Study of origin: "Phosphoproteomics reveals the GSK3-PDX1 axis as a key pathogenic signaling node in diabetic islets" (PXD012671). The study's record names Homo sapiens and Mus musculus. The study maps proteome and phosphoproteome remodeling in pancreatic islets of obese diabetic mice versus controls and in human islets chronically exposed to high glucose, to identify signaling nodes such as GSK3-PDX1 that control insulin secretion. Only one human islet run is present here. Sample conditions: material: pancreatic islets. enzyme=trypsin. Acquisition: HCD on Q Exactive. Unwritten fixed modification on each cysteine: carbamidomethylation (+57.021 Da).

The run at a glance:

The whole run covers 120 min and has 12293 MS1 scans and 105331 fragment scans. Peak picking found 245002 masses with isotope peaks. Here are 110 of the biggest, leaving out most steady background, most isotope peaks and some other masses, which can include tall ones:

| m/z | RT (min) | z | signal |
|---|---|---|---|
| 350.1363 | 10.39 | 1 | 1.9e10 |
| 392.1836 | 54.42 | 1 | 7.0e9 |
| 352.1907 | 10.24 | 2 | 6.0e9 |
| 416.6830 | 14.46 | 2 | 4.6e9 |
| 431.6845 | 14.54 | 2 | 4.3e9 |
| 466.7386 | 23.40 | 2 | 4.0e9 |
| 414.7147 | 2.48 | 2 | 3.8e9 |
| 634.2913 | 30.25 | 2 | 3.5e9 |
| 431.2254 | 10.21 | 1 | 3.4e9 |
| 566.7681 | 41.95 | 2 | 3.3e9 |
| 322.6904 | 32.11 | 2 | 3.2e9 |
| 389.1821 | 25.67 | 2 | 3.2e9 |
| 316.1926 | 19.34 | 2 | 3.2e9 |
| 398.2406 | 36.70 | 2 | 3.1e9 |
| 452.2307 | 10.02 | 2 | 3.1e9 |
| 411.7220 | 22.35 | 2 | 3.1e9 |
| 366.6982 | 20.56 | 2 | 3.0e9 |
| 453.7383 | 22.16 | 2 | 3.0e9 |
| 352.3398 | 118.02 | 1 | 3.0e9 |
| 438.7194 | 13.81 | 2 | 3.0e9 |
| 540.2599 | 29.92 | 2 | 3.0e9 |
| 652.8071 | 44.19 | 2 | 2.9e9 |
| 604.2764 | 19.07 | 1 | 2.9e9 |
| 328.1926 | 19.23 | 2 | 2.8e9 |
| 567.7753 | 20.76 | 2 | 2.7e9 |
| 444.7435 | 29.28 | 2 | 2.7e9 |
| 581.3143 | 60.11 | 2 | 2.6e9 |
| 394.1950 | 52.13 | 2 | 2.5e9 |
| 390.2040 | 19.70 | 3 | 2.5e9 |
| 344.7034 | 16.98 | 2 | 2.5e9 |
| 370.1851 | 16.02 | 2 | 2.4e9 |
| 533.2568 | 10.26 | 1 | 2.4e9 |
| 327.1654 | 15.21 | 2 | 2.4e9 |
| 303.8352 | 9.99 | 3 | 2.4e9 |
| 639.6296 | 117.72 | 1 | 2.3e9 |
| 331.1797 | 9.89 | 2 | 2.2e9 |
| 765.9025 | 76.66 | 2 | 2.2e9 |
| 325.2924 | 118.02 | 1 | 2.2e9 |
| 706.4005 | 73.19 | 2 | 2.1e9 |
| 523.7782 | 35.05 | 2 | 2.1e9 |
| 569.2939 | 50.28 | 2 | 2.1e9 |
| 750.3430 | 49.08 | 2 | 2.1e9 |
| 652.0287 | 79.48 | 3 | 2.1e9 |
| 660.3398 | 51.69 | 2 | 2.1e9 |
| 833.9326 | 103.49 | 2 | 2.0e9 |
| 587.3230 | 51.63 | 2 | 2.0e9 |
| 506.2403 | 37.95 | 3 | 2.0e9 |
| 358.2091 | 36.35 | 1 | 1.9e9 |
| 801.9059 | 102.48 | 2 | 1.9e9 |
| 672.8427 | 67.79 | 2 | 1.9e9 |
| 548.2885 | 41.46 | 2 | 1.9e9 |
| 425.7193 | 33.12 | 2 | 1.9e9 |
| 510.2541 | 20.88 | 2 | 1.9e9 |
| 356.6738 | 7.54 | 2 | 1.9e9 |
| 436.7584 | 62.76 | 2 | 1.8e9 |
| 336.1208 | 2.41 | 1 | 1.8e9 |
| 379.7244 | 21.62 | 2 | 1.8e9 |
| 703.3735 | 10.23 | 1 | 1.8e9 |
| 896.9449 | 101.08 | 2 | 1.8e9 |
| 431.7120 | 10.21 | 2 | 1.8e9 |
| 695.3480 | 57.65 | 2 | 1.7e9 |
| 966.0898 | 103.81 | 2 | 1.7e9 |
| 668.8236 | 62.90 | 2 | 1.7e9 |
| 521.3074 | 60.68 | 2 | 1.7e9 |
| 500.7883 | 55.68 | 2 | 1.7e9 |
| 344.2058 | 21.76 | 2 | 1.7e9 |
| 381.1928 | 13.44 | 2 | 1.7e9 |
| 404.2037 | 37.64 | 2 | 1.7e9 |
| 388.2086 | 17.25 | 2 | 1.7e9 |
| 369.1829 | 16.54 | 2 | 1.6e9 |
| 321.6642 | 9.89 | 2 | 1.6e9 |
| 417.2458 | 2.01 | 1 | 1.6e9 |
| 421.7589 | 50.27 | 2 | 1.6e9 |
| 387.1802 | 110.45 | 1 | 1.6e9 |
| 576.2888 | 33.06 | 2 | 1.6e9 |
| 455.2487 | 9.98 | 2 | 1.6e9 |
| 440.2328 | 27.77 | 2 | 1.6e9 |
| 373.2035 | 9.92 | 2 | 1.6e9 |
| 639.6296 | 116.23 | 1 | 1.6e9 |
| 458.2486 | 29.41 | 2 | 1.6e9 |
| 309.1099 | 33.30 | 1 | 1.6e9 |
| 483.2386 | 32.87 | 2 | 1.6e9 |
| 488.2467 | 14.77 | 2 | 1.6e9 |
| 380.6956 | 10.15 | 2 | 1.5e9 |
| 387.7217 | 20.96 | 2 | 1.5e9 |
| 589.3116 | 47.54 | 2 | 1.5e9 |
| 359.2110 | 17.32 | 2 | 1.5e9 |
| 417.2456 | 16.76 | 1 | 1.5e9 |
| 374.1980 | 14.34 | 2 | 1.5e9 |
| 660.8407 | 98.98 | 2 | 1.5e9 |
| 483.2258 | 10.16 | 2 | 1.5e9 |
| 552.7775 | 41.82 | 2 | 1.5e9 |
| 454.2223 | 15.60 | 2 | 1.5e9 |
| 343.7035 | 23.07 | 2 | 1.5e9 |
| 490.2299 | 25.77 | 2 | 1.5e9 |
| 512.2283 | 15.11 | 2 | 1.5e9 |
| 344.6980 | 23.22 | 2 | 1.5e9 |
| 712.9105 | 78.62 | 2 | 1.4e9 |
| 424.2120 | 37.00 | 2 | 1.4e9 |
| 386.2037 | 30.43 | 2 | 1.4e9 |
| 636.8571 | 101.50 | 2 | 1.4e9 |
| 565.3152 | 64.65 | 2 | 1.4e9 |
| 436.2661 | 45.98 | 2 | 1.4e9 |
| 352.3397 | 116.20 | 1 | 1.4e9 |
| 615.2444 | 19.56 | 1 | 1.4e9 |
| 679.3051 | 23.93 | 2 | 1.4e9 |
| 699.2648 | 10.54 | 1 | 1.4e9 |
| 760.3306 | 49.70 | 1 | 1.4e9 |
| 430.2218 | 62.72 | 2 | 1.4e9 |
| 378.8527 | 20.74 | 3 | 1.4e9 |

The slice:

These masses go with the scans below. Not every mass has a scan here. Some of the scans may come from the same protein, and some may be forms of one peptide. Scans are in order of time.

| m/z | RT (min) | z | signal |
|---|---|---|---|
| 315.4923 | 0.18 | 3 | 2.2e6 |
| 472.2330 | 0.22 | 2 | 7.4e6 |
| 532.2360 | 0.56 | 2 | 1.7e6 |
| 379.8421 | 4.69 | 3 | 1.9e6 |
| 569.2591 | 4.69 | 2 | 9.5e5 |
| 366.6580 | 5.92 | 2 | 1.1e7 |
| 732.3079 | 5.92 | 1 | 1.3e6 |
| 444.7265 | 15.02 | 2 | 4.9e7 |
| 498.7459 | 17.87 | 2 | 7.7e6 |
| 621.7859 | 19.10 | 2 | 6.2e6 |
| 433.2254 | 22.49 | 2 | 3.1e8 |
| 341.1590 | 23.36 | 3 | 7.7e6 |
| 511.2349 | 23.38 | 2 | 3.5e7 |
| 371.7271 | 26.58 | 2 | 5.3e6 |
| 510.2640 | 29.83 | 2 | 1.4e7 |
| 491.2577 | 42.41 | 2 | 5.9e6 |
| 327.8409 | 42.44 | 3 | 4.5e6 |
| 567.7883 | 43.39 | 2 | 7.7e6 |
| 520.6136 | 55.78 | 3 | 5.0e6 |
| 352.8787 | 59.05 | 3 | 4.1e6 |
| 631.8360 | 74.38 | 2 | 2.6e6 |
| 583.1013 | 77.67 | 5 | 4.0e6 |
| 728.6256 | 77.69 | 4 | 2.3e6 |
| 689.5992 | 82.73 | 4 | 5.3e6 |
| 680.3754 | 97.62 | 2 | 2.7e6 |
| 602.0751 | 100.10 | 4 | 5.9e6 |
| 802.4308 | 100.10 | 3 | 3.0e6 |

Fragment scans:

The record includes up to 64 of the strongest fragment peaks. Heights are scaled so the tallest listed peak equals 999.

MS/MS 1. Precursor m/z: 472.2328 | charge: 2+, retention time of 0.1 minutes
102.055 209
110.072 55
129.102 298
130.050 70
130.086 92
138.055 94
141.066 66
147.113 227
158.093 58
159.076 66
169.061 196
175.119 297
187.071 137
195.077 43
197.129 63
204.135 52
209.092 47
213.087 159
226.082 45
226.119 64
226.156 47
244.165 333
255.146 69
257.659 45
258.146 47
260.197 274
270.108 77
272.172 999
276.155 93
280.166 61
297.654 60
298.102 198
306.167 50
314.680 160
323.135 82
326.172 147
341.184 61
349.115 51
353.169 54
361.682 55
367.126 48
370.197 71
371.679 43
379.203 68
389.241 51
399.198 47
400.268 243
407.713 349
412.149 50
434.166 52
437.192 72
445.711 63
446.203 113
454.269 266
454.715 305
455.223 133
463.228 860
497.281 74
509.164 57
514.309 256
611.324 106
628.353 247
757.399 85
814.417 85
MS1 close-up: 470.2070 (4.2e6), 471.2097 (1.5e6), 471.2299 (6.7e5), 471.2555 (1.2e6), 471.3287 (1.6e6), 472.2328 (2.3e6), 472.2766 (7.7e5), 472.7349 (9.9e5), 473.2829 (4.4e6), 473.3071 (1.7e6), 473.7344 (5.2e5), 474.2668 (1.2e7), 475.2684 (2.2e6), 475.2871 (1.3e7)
Peaks accounted for:
102.055	a1
158.093	y1-NH3
159.076	a2
169.061	b2-H2O
175.119	y1
187.071	b2
226.156	int. KP
255.146	y2-NH3
257.659	y4 2+
272.172	y2
298.102	b3-H2O
306.167	y5-NH3 2+
314.680	y5 2+
370.197	y6-H2O 2+
379.203	y6 2+
399.198	y7-NH3 2+
400.268	y3
407.713	y7 2+
412.149	b4-H2O
463.228	precursor-H2O 2+
497.281	y4-NH3
514.309	y4
611.324	y5-NH3
628.353	y5
757.399	y6
814.417	y7
ID: EGENNKPR
Certainty: near certain

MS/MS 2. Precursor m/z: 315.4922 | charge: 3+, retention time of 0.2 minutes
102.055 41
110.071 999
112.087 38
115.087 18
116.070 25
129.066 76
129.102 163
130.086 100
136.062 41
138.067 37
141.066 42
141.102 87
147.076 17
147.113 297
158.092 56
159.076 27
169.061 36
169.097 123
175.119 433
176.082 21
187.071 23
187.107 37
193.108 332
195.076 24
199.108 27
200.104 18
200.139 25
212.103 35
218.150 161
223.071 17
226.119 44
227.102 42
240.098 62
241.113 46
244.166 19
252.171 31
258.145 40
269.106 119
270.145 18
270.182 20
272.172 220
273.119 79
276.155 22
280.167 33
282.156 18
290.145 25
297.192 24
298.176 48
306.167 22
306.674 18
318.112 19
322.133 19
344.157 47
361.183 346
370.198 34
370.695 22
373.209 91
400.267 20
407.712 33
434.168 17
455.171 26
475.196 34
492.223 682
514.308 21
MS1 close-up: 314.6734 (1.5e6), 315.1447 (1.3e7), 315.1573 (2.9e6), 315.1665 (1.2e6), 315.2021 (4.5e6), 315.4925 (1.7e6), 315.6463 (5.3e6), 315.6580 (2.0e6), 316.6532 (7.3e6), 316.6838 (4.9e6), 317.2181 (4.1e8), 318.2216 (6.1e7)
Peaks accounted for:
102.055	a1
112.087	imm R-NH3
158.092	y1-NH3
159.076	a2
169.061	b2-H2O
175.119	y1
187.071	b2
272.172	y2
306.167	y5-NH3 2+
370.198	y6-H2O 2+
400.267	y3
407.712	y7 2+
514.308	y4
ID: EGENNKPR as its M+1 isotope
Certainty: very likely

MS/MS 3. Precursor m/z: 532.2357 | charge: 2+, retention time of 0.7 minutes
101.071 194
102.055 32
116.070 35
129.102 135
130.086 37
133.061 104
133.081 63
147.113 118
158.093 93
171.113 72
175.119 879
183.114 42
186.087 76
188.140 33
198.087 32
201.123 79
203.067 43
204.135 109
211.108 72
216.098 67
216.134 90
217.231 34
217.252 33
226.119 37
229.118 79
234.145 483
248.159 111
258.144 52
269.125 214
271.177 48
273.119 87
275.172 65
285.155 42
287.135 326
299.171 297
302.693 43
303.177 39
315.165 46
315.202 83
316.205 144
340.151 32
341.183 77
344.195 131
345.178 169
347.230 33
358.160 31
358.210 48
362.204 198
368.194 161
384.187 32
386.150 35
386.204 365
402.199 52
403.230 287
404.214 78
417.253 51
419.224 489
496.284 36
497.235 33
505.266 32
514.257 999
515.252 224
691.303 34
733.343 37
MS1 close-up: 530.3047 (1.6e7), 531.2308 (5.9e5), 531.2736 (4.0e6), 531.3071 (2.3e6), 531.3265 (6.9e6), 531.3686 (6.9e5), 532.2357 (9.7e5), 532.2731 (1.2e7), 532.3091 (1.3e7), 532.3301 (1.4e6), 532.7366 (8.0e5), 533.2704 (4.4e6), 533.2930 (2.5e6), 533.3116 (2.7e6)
Peaks accounted for:
101.071	imm Q
102.055	imm E
129.102	y1-H2O
130.086	y1-NH3
147.113	y1
203.067	b2
204.135	y2
315.165	y3-H2O
386.204	y4-H2O
404.214	y4
505.266	y5
733.343	y7
ID: SDQNNTAEGK
Certainty: very likely

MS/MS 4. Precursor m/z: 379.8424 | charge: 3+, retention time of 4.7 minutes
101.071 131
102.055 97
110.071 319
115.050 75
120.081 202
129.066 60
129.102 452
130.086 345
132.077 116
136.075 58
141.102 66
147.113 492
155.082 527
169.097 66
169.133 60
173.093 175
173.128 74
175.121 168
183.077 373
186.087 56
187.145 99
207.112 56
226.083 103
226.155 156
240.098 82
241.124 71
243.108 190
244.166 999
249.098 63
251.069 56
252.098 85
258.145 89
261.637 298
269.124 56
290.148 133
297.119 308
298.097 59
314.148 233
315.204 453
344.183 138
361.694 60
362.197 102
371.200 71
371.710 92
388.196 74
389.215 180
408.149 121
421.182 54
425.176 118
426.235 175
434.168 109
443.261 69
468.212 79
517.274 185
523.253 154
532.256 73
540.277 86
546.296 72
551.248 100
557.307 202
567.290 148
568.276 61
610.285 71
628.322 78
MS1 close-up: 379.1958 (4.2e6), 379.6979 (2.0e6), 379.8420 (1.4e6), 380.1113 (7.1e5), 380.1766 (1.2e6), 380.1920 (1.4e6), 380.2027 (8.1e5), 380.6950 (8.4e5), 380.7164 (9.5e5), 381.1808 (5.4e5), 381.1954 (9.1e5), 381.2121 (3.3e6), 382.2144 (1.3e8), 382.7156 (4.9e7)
Peaks accounted for:
102.055	imm E
110.071	imm H
129.102	y1-H2O
130.086	y1-NH3
147.113	y1
207.112	y3 2+
258.145	y2-H2O
388.196	y7 2+
468.212	y8 2+
567.290	y5
ID: TTCHAPGHEK
Certainty: near certain

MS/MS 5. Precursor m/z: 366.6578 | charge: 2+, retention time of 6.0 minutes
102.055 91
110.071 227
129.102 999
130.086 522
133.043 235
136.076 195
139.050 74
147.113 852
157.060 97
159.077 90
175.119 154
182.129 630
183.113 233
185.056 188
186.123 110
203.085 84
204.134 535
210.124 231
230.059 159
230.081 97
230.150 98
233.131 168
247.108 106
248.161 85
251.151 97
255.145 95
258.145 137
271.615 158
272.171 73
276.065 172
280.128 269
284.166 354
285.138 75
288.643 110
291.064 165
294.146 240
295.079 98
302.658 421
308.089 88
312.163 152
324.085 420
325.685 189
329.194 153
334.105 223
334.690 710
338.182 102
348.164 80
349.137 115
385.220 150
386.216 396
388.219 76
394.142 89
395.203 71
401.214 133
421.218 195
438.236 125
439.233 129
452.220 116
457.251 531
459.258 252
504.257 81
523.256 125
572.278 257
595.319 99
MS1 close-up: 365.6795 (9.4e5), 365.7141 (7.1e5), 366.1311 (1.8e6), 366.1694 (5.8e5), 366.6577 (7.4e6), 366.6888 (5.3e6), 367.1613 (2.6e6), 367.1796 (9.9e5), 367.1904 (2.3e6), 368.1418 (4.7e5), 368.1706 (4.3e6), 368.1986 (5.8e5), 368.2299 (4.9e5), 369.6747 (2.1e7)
Peaks accounted for:
133.043	a1
175.119	y1
255.145	y2-NH3
272.171	y2
276.065	b2
312.163	y3-NH3
329.194	y3
386.216	y4
457.251	y5
572.278	y6
ID: CDAGGPR
Certainty: near certain

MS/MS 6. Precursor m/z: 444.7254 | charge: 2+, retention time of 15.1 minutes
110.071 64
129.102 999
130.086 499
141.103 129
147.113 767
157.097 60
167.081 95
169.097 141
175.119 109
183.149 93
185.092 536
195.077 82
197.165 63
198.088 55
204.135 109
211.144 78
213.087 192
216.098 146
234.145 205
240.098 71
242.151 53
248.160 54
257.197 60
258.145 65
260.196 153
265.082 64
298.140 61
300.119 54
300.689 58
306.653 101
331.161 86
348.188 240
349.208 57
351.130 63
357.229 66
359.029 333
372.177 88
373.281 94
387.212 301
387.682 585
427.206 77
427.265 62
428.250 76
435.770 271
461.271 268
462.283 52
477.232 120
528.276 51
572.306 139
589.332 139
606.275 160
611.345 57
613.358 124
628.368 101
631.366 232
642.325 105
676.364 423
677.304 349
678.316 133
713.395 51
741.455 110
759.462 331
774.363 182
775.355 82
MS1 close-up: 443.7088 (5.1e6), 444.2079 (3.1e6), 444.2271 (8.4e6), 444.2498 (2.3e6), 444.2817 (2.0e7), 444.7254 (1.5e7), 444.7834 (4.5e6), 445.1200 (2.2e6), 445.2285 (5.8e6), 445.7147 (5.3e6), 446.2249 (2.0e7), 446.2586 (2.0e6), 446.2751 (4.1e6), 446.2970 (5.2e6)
Peaks accounted for:
129.102	y1-H2O
130.086	y1-NH3
147.113	y1
185.092	a2
195.077	b2-H2O
213.087	b2
234.145	y2
300.119	b3
331.161	y3-NH3
348.188	y3
387.212	y7 2+
461.271	y4
572.306	y5-NH3
589.332	y5
676.364	y6
ID: DPSQLNSK
Certainty: near certain

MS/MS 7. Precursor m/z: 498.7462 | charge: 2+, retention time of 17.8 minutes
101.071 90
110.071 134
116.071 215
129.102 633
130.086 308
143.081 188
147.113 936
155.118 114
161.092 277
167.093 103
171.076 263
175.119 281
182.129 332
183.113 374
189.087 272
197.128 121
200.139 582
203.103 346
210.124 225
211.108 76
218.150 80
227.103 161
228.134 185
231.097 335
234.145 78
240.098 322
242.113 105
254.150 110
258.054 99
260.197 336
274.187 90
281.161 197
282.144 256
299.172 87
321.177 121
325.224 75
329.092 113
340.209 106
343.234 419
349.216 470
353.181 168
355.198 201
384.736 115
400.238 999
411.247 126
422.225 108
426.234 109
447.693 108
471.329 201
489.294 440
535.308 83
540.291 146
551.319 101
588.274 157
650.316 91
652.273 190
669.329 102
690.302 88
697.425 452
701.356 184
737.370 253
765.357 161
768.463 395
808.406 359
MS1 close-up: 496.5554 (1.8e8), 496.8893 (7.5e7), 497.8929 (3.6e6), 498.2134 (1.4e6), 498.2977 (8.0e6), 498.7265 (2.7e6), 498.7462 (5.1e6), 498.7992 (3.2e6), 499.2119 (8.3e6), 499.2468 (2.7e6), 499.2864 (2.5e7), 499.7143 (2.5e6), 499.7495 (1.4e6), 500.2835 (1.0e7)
Peaks accounted for:
129.102	y1-H2O
130.086	y1-NH3
147.113	y1
161.092	a2
171.076	b2-H2O
189.087	b2
234.145	y2
242.113	b3-H2O
321.177	y3
422.225	y4
535.308	y5
737.370	y7
808.406	y8
ID: STASDLTSSK
Certainty: near certain

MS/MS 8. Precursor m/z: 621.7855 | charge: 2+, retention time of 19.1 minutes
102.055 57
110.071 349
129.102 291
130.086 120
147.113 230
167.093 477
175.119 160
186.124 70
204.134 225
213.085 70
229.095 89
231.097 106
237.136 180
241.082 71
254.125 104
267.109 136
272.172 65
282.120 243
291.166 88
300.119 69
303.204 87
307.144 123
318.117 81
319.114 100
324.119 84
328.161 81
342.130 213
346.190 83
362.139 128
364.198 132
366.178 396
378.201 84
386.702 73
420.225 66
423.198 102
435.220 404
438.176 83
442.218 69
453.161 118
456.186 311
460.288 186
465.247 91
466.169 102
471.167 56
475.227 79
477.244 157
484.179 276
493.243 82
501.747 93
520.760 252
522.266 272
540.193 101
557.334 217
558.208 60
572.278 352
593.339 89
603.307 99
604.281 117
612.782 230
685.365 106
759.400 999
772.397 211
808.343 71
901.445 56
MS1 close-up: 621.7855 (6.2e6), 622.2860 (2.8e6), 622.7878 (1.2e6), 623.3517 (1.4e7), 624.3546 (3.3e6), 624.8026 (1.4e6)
Peaks accounted for:
102.055	imm E
110.071	imm H
129.102	y1-H2O
130.086	y1-NH3
147.113	y1
186.124	y2-H2O
204.134	y2
213.085	a2
241.082	b2
282.120	int. HGS
291.166	y3
324.119	b3-H2O
342.130	b3
378.201	y4
386.702	y8 2+
435.220	y5
442.218	y9-H2O 2+
453.161	b4-H2O
471.167	b4
501.747	y10 2+
540.193	b5-H2O
558.208	b5
572.278	y6
612.782	precursor-H2O 2+
685.365	y7
772.397	y8
808.343	b7
901.445	y9
ID: (pyro)-QETESLHGSSGK
Certainty: near certain

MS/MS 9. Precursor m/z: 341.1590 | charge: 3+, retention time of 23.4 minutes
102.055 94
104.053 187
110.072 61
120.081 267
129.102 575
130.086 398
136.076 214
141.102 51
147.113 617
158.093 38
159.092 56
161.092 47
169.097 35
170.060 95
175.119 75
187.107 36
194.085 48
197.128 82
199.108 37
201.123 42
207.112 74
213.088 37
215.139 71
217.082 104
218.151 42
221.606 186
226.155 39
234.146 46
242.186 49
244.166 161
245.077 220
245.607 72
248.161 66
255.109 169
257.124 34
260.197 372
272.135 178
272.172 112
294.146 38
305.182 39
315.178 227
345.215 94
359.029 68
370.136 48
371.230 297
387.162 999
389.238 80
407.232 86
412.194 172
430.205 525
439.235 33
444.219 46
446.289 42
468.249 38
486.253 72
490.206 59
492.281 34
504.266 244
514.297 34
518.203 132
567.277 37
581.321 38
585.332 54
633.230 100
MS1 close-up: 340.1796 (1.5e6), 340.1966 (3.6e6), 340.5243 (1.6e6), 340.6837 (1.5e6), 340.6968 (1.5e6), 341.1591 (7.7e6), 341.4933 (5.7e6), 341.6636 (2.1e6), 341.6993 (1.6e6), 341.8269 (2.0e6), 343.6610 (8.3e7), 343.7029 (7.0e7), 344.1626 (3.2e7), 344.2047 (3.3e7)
Peaks accounted for:
102.055	imm E
104.053	imm M
129.102	y1-H2O
130.086	y1-NH3
147.113	y1
194.085	b3 2+
217.082	int. DE-CO
242.186	y2-H2O
245.077	int. DE
255.109	b2-NH3
260.197	y2
272.135	b2
370.136	b3-NH3
371.230	y3-H2O
387.162	b3
389.238	y3
486.253	y4-H2O
490.206	a4
504.266	y4
518.203	b4
633.230	b5
ID: DRDMDELK
Certainty: near certain

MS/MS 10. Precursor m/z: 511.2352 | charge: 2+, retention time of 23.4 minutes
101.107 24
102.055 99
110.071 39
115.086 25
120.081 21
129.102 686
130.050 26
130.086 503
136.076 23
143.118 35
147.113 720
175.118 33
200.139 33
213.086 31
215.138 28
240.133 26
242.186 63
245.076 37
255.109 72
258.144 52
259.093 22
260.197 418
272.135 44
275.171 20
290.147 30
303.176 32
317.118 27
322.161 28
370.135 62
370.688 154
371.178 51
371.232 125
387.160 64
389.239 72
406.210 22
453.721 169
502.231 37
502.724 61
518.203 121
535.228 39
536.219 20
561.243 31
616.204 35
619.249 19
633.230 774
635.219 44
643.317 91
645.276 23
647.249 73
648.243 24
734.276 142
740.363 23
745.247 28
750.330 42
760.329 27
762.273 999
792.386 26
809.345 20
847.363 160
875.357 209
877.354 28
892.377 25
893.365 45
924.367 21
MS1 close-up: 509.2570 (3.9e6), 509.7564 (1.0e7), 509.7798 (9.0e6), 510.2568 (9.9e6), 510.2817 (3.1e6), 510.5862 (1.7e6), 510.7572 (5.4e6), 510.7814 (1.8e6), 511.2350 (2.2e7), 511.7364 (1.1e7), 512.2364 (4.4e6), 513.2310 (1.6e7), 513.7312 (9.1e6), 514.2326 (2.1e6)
Same neutral mass as scan 9, at another charge and at about the same time. Recurring here: that scan's b2, b3, b4, b5, y1, y2 and y3.
Peaks accounted for:
101.107	imm K
102.055	imm E
129.102	y1-H2O
130.086	y1-NH3
147.113	y1
242.186	y2-H2O
245.076	int. DE
255.109	b2-NH3
260.197	y2
272.135	b2
317.118	b5 2+
370.135	b3-NH3
371.232	y3-H2O
387.160	b3
389.239	y3
453.721	y7 2+
502.231	precursor-H2O 2+
502.724	precursor-NH3 2+
518.203	b4
616.204	b5-NH3
633.230	b5
734.276	a6
745.247	b6-NH3
750.330	y6
762.273	b6
847.363	a7
875.357	b7
ID: DRDMDELK
Certainty: near certain

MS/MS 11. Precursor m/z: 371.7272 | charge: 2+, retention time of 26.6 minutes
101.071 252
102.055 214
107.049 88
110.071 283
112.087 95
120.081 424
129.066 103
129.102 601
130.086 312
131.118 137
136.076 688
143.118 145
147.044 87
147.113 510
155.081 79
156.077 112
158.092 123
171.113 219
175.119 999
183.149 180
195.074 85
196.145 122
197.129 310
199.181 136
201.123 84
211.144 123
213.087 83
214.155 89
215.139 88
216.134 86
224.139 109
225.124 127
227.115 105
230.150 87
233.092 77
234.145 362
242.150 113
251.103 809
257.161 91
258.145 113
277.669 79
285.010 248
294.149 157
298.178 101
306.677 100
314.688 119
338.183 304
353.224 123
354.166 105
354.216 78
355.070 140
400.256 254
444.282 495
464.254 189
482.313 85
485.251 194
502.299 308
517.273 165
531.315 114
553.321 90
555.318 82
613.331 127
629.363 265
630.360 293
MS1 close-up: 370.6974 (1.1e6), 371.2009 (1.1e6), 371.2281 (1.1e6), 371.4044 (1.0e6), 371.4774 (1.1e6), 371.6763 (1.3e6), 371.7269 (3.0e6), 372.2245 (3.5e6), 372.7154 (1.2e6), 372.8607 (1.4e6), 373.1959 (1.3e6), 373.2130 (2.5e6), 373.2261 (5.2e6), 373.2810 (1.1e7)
Peaks accounted for:
101.071	imm Q
129.102	y1-H2O
130.086	y1-NH3
143.118	a2
147.113	y1
171.113	b2
216.134	y2-H2O
234.145	y2
277.669	y5-H2O 2+
298.178	int. PLS
444.282	y4
555.318	y5-NH3
629.363	y6
ID: LGQPLSK
Certainty: very likely

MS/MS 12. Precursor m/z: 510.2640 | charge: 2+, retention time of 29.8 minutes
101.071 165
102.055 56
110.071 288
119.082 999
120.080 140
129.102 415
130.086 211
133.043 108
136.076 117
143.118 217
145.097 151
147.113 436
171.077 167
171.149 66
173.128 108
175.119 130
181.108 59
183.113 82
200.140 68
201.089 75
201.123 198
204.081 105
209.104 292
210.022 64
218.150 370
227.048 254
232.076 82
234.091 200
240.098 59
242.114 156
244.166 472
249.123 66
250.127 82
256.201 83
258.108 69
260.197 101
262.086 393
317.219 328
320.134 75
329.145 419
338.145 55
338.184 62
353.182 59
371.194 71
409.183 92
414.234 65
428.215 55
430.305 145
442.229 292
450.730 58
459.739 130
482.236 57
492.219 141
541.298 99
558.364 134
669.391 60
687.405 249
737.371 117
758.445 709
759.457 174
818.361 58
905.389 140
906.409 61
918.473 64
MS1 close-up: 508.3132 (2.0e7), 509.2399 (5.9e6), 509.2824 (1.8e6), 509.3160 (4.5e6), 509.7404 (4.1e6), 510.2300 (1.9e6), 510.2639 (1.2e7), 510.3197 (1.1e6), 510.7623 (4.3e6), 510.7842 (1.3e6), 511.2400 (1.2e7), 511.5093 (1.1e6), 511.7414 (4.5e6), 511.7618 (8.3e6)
Peaks accounted for:
101.071	imm Q
102.055	imm E
129.102	y1-H2O
130.086	y1-NH3
133.043	imm C(cam)
147.113	y1
200.140	y2-H2O
201.123	y2-NH3
218.150	y2
234.091	a2
262.086	b2
317.219	y3
329.145	int. AEQ
353.182	int. EQI-H2O
371.194	int. EQI
430.305	y4
442.229	int. AEQI
450.730	y8-H2O 2+
459.739	y8 2+
558.364	y5
669.391	y6-H2O
687.405	y6
758.445	y7
918.473	y8
ID: TCAEQIVAK
Certainty: near certain

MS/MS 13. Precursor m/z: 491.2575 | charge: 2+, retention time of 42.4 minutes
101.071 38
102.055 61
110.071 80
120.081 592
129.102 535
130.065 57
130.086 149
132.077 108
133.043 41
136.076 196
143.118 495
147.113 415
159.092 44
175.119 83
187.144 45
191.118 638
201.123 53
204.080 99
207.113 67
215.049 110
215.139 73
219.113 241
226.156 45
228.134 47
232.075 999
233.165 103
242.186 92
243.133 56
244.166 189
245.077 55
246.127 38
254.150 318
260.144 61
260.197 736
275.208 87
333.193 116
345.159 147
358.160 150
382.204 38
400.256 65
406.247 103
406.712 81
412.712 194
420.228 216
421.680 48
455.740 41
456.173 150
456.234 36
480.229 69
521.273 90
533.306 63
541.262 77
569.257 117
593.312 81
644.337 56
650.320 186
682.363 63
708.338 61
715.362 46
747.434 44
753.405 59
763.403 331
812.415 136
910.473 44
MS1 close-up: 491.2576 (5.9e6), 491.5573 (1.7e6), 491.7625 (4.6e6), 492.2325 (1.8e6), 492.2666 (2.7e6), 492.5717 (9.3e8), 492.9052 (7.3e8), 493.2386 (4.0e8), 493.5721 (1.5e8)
Peaks accounted for:
102.055	imm E
120.081	imm F
129.102	y1-H2O
130.086	y1-NH3
147.113	y1
191.118	a2
219.113	b2
275.208	y2
358.160	int. LED
382.204	y6 2+
406.247	y3
455.740	y7 2+
521.273	y4
650.320	y5
763.403	y6
910.473	y7
ID: AFLEDMKK
Certainty: near certain

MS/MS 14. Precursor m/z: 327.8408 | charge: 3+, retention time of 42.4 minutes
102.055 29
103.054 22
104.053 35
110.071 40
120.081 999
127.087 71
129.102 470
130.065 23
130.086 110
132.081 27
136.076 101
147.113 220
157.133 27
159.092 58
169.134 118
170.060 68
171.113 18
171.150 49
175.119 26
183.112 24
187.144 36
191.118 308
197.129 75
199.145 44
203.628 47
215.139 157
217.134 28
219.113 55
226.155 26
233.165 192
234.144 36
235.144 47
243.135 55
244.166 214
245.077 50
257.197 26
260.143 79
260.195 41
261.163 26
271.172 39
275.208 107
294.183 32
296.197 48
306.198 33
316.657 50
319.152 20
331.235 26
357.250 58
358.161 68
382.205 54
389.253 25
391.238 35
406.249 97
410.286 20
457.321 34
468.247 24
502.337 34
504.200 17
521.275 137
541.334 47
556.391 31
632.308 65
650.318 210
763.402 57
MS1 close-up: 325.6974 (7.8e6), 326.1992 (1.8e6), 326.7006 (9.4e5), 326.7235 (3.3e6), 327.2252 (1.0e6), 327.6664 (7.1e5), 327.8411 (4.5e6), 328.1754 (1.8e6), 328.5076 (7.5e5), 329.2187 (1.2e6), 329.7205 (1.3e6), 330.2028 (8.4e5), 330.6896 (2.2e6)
Same neutral mass as scan 13, in a different charge state and at about the same time. Shared peaks include that scan's b2, y1, y2, y3, y4, y5, y6 and y6 2+.
Peaks accounted for:
102.055	imm E
104.053	imm M
120.081	imm F
129.102	y1-H2O
130.086	y1-NH3
147.113	y1
191.118	a2
203.628	y3 2+
215.139	int. LE-CO
219.113	b2
243.135	int. LE
245.077	int. ED
257.197	y2-H2O
260.143	int. MK
275.208	y2
316.657	y5-H2O 2+
358.161	int. LED
382.205	y6 2+
406.249	y3
521.275	y4
632.308	y5-H2O
650.318	y5
763.402	y6
ID: AFLEDMKK
Certainty: near certain

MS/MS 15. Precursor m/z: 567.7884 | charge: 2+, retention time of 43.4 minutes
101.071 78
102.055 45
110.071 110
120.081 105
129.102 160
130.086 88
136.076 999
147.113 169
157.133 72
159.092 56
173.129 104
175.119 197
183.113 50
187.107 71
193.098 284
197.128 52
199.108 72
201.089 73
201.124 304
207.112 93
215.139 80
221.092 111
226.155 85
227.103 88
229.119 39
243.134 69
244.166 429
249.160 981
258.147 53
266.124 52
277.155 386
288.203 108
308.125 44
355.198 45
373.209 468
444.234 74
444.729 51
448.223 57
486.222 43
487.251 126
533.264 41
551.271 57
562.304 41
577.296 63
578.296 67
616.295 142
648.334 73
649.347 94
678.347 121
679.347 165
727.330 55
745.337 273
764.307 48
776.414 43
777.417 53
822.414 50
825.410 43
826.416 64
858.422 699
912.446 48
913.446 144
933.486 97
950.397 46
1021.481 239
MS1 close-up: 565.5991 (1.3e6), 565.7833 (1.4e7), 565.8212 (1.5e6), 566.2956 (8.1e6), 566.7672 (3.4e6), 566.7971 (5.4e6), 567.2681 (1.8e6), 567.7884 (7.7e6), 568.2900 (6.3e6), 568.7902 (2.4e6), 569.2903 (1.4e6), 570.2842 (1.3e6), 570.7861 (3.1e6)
Peaks accounted for:
102.055	imm E
129.102	y1-H2O
130.086	y1-NH3
136.076	imm Y
147.113	y1
199.108	int. PE-CO
215.139	int. LE-CO
227.103	int. PE
243.134	int. LE
249.160	a2
258.147	y2-H2O
277.155	b2
355.198	y3-H2O
373.209	y3
486.222	int. LEEN
487.251	y4
616.295	y5
727.330	y6-H2O
745.337	y6
858.422	y7
1021.481	y8
ID: IYLEENPEK
Certainty: near certain
Likely also present: GYSFTTTAER [z=2] - y1 175.119, b2 221.092, b3 308.125, y5 577.296, y6 678.347, y7 825.410, y8 912.446

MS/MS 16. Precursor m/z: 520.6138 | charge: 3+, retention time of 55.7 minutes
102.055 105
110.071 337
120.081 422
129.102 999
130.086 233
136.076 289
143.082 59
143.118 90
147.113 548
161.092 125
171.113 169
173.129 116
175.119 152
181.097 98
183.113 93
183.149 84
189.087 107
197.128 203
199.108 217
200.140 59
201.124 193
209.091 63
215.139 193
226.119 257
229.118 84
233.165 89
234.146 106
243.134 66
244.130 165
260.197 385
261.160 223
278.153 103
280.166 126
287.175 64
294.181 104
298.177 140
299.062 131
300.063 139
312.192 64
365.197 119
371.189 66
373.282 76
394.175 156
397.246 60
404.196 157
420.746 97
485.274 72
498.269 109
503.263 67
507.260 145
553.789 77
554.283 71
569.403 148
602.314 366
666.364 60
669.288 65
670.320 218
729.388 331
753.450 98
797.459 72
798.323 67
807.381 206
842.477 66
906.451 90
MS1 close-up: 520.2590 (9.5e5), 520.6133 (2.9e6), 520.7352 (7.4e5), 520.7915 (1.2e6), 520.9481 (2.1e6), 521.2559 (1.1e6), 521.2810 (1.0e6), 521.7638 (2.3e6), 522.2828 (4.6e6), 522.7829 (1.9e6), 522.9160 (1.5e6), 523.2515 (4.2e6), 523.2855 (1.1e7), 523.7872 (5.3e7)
Peaks accounted for:
110.071	imm H
129.102	y1-H2O
130.086	y1-NH3
136.076	imm Y
147.113	y1
201.124	a2
229.118	b2
234.146	y2
280.166	int. PTV-H2O
298.177	int. PTV
394.175	y3
397.246	int. PTVV
404.196	y6 2+
503.263	y8 2+
507.260	y4
553.789	y9 2+
602.314	y10 2+
666.364	y11 2+
670.320	y5
753.450	b7
807.381	y6
906.451	y7
ID: LDKPTVVHYLCSK
Certainty: near certain

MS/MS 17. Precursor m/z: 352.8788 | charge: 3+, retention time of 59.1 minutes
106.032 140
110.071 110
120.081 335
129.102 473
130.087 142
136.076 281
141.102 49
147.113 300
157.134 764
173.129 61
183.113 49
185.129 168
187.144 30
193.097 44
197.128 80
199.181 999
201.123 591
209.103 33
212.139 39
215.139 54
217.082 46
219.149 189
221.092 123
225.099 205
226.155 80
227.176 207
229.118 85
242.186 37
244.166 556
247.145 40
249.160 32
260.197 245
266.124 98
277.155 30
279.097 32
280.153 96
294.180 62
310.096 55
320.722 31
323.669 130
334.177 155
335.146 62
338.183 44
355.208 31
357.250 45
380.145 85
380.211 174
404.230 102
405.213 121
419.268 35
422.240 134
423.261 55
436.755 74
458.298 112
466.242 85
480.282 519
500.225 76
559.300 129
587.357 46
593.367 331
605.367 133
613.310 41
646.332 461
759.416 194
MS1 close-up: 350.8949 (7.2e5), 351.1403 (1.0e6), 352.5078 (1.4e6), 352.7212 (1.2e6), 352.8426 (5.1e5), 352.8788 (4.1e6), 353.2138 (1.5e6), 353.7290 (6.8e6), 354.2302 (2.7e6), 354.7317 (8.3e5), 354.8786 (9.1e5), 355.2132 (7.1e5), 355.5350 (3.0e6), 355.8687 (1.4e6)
Peaks accounted for:
110.071	imm H
120.081	imm F
129.102	y1-H2O
130.087	y1-NH3
147.113	y1
157.134	a2
185.129	b2
277.155	y2-NH3
280.153	y4 2+
294.180	y2
323.669	y5 2+
338.183	int. LSH
380.211	y6 2+
404.230	y3-H2O
405.213	y3-NH3
422.240	y3
436.755	y7 2+
466.242	int. LSHQ
500.225	int. SHQF
559.300	y4
646.332	y5
759.416	y6
ID: ALLLSHQFK
Certainty: near certain

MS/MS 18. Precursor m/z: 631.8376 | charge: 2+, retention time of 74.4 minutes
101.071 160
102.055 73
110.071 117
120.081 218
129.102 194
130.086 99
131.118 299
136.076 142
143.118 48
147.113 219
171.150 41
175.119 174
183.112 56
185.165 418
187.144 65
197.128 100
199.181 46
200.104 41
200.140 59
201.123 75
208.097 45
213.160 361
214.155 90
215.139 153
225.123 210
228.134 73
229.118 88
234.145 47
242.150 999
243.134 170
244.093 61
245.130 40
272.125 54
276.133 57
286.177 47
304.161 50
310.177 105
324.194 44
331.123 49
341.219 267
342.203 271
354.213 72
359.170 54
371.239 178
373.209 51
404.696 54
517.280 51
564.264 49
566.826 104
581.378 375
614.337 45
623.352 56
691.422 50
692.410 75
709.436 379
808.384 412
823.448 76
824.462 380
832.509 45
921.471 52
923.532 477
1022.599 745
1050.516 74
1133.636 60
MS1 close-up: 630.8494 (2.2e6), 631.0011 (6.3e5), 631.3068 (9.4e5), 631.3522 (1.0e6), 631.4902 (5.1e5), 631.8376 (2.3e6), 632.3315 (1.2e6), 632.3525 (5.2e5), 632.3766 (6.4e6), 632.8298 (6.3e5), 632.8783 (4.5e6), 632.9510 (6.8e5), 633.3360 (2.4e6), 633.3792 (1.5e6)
Peaks accounted for:
102.055	imm E
120.081	imm F
129.102	y1-H2O
130.086	y1-NH3
147.113	y1
185.165	a2
213.160	b2
324.194	b3-H2O
342.203	b3
359.170	int. PFN
404.696	y7 2+
564.264	y5
808.384	y7
921.471	y8
1050.516	y9
ID: IVEIPFNSTN(deam)K
Certainty: likely
Other candidates: IVEIPFN(deam)STNK (long shot)
Positional isomers that this scan does not fully resolve.

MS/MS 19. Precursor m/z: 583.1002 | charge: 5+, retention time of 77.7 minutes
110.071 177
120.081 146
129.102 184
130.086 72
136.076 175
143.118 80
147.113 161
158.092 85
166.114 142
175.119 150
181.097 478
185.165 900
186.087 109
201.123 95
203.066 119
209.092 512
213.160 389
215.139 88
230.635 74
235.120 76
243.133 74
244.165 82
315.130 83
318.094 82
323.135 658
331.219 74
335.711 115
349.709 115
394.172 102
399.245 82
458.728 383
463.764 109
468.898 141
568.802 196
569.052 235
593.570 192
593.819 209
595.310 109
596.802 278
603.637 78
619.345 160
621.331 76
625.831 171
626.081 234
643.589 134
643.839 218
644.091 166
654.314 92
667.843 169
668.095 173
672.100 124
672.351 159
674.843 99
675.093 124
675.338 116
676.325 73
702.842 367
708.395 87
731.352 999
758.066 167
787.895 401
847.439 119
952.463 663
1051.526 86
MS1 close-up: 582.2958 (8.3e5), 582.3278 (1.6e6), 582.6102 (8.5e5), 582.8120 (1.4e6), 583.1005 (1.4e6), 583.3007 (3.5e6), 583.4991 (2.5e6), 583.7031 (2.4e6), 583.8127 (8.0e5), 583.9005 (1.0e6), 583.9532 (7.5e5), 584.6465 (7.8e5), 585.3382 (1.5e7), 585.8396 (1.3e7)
Peaks accounted for:
110.071	imm H
136.076	imm Y
158.092	y1-NH3
166.114	y2 2+
175.119	y1
209.092	b2-H2O
230.635	y3 2+
315.130	int. NAE
323.135	b3-H2O
331.219	y2
394.172	b4-H2O
458.728	y7 2+
468.898	y11 3+
596.802	y9 2+
603.637	y15 3+
654.314	y10 2+
702.842	y11 2+
731.352	y12 2+
758.066	y19 3+
787.895	y13 2+
ID: EPNAEVPRPIPHIGPDYIPTEEERR
Certainty: very likely

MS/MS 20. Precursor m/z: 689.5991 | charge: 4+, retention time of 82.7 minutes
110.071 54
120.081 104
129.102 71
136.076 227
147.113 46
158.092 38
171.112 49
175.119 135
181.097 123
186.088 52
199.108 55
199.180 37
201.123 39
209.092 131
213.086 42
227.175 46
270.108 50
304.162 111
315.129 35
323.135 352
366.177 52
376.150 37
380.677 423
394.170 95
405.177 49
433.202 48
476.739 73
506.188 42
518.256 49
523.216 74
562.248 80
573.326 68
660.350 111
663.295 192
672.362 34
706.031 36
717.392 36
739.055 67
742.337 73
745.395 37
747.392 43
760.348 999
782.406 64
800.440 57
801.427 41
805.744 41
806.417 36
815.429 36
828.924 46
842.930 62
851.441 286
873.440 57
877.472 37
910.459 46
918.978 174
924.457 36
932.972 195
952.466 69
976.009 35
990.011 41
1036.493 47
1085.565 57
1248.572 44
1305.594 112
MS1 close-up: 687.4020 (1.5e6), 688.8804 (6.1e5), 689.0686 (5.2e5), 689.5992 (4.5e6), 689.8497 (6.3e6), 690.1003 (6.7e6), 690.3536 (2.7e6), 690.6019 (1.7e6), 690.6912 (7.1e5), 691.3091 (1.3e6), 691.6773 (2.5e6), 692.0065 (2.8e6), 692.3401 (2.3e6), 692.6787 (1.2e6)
Relative to scan 19, this peptide measures about 156.10 Da lighter. The peaks in common include that scan's y1. Moved by the same mass, divided by the ion's charge: scan 19's y7 2+ to 380.677 (y6 2+ here), y19 3+ to 706.031 (y18 3+ here).
Peaks accounted for:
110.071	imm H
136.076	imm Y
158.092	y1-NH3
171.112	int. IG
175.119	y1
186.088	int. NA
199.108	a2
209.092	b2-H2O
213.086	int. PD
270.108	int. GPD
304.162	y2
315.129	int. NAE
323.135	b3-H2O
376.150	int. PDY
380.677	y6 2+
394.170	b4-H2O
433.202	y3
523.216	b5-H2O
562.248	y4
660.350	b12-H2O 2+
663.295	y5
706.031	y18 3+
739.055	y19 3+
742.337	y6-H2O
745.395	b14-H2O 2+
760.348	y6
805.744	y21 3+
851.441	b16-H2O 2+
873.440	y7
932.972	b17-H2O 2+
990.011	b18-NH3 2+
1036.493	y8
1085.565	b10-H2O
1248.572	y10
1305.594	y11
ID: EPNAEVPRPIPHIGPDYIPTEEER
Certainty: near certain

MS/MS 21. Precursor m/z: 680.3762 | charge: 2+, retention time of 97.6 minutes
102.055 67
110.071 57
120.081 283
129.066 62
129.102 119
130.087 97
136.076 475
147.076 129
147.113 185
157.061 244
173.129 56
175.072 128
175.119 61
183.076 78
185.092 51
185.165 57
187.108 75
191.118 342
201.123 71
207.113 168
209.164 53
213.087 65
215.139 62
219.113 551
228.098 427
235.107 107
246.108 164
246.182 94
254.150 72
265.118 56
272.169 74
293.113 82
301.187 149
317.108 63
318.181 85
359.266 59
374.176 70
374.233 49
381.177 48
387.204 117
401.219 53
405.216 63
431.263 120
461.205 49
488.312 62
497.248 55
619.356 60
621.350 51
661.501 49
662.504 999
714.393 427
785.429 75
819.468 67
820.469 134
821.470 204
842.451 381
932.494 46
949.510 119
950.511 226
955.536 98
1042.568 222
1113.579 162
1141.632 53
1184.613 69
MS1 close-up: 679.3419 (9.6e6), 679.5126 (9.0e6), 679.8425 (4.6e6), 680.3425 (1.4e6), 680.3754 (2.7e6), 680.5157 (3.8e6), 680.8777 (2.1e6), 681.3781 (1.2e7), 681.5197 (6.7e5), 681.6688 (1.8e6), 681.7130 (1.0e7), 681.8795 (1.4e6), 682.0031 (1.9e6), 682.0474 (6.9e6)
Peaks accounted for:
120.081	imm F
129.102	y1-H2O
130.087	y1-NH3
147.113	y1
191.118	a2
201.123	y2-NH3
219.113	b2
318.181	b3
387.204	b4-H2O
405.216	b4
431.263	y5
497.248	int. PWGGV
714.393	y7
785.429	y8
842.451	y9
955.536	y10
1042.568	y11
1141.632	y12
ID: AFVSLGAPWGGVAK
Certainty: near certain
Likely also present: SSAYESLMEIVK [z=2] - b2 175.072, b3 246.108, y2 246.182, y3 359.266, y4 488.312, y7 819.468

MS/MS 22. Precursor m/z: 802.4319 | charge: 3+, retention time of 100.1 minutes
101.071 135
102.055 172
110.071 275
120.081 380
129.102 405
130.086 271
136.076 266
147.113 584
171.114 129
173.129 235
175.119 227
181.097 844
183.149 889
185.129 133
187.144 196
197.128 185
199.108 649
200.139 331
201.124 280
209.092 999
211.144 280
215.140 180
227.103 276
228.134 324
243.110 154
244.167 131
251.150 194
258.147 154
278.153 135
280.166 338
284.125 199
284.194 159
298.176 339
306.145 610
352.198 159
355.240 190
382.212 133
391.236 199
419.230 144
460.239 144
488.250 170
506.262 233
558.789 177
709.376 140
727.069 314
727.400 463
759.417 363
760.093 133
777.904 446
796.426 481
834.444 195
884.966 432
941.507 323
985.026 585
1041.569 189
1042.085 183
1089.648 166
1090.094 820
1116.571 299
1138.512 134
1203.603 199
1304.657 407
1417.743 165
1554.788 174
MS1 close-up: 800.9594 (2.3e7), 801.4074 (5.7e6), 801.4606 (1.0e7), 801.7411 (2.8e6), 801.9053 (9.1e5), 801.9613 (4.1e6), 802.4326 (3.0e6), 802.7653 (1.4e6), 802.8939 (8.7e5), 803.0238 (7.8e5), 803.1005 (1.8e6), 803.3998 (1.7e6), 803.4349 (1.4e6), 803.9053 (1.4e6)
Peaks accounted for:
102.055	a1
110.071	imm H
129.102	y1-H2O
130.086	y1-NH3
147.113	y1
173.129	int. LS-CO
183.149	int. PL-CO
187.144	int. LT-CO
197.128	int. PV
199.108	a2
201.124	int. LS
209.092	b2-H2O
211.144	int. PL
215.140	int. LT
227.103	b2
251.150	int. IH
258.147	y2-H2O
280.166	int. PLS-H2O
298.176	int. PLS
306.145	b3-H2O
352.198	int. TIH
419.230	b4-H2O
506.262	b5-H2O
558.789	y9 2+
709.376	y12 2+
727.069	y19 3+
727.400	y19 3+ 13C
759.417	y20 3+
777.904	y13 2+
796.426	precursor-H2O 3+
834.444	y14 2+
884.966	y15 2+
941.507	y16 2+
985.026	y17 2+
1041.569	y18 2+
1090.094	y19 2+
1116.571	y9
1203.603	y10
1304.657	y11
1417.743	y12
1554.788	y13
ID: EPPLSLTIHLTSPVVREEMEK
Certainty: near certain

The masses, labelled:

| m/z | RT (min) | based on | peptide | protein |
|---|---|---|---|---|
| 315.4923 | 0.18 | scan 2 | EGENNKPR as its M+1 isotope | CBX5 |
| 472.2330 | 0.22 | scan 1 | EGENNKPR | CBX5 |
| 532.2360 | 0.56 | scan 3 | SDQNNTAEGK | THUMPD1 |
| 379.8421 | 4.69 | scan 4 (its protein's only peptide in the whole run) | TTCHAPGHEK | ZC3H13 (rests on one peptide) |
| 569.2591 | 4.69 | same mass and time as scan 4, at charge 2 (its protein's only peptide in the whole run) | TTCHAPGHEK | ZC3H13 (rests on one peptide) |
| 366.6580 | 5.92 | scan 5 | CDAGGPR | THUMPD1 |
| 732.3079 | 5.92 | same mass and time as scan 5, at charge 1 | CDAGGPR | THUMPD1 |
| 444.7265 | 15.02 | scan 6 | DPSQLNSK | THUMPD1 |
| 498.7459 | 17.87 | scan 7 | STASDLTSSK | PLEKHM2 |
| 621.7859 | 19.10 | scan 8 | (pyro)-QETESLHGSSGK | EXOC1 |
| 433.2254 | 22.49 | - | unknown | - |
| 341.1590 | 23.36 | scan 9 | DRDMDELK | ATP1A1 |
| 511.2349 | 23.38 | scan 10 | DRDMDELK | ATP1A1 |
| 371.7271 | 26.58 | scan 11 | LGQPLSK | PLEKHM2 |
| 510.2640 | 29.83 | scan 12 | TCAEQIVAK | ARHGEF12 |
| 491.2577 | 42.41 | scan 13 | AFLEDMKK | THUMPD1 |
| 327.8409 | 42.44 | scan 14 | AFLEDMKK | THUMPD1 |
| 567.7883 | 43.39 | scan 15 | IYLEENPEK | ARHGEF12 |
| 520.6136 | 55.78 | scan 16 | LDKPTVVHYLCSK | PLA2G15 |
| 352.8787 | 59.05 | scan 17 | ALLLSHQFK | TMEM201 |
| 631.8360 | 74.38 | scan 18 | IVEIPFNSTN(deam)K (site uncertain) | ATP1A1 |
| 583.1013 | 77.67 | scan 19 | EPNAEVPRPIPHIGPDYIPTEEERR | OCIAD1 |
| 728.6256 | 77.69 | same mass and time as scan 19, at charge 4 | EPNAEVPRPIPHIGPDYIPTEEERR | OCIAD1 |
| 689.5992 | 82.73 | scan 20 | EPNAEVPRPIPHIGPDYIPTEEER | OCIAD1 |
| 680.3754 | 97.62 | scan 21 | AFVSLGAPWGGVAK | PLA2G15 |
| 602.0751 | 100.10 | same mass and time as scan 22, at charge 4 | EPPLSLTIHLTSPVVREEMEK | ILF3 |
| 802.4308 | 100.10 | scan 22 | EPPLSLTIHLTSPVVREEMEK | ILF3 |

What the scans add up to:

- Scans 3, 5, 6, 13 and 14: 4 peptides of THUMP domain-containing protein 1 (THUMPD1, Q9NXG2). These scans cover residues 31-37, 171-178, 273-280 and 295-304 of its 353 residues.
- Scans 7 and 11: 2 peptides of Pleckstrin homology domain-containing family M member 2 (PLEKHM2, Q8IWE5). These scans cover residues 250-259 and 406-412 of its 1019 residues.
- Scans 9, 10 and 18: 2 peptides of Sodium/potassium-transporting ATPase subunit alpha-1 (ATP1A1, P05023). These scans cover residues 29-36 and 477-487 of its 1023 residues.
- Scans 12 and 15: 2 peptides of Rho guanine nucleotide exchange factor 12 (ARHGEF12, Q9NZN5). These scans cover residues 318-326 and 517-525 of its 1544 residues.
- Scans 16 and 21: 2 peptides of Lysosomal phospholipase A and acyltransferase (PLA2G15, Q8NCC3). These scans cover residues 55-67 and 222-235 of its 412 residues.
- Scans 19 and 20: 2 peptides of OCIA domain-containing protein 1 (OCIAD1, Q9NX40). These scans cover residues 9-33 of its 245 residues.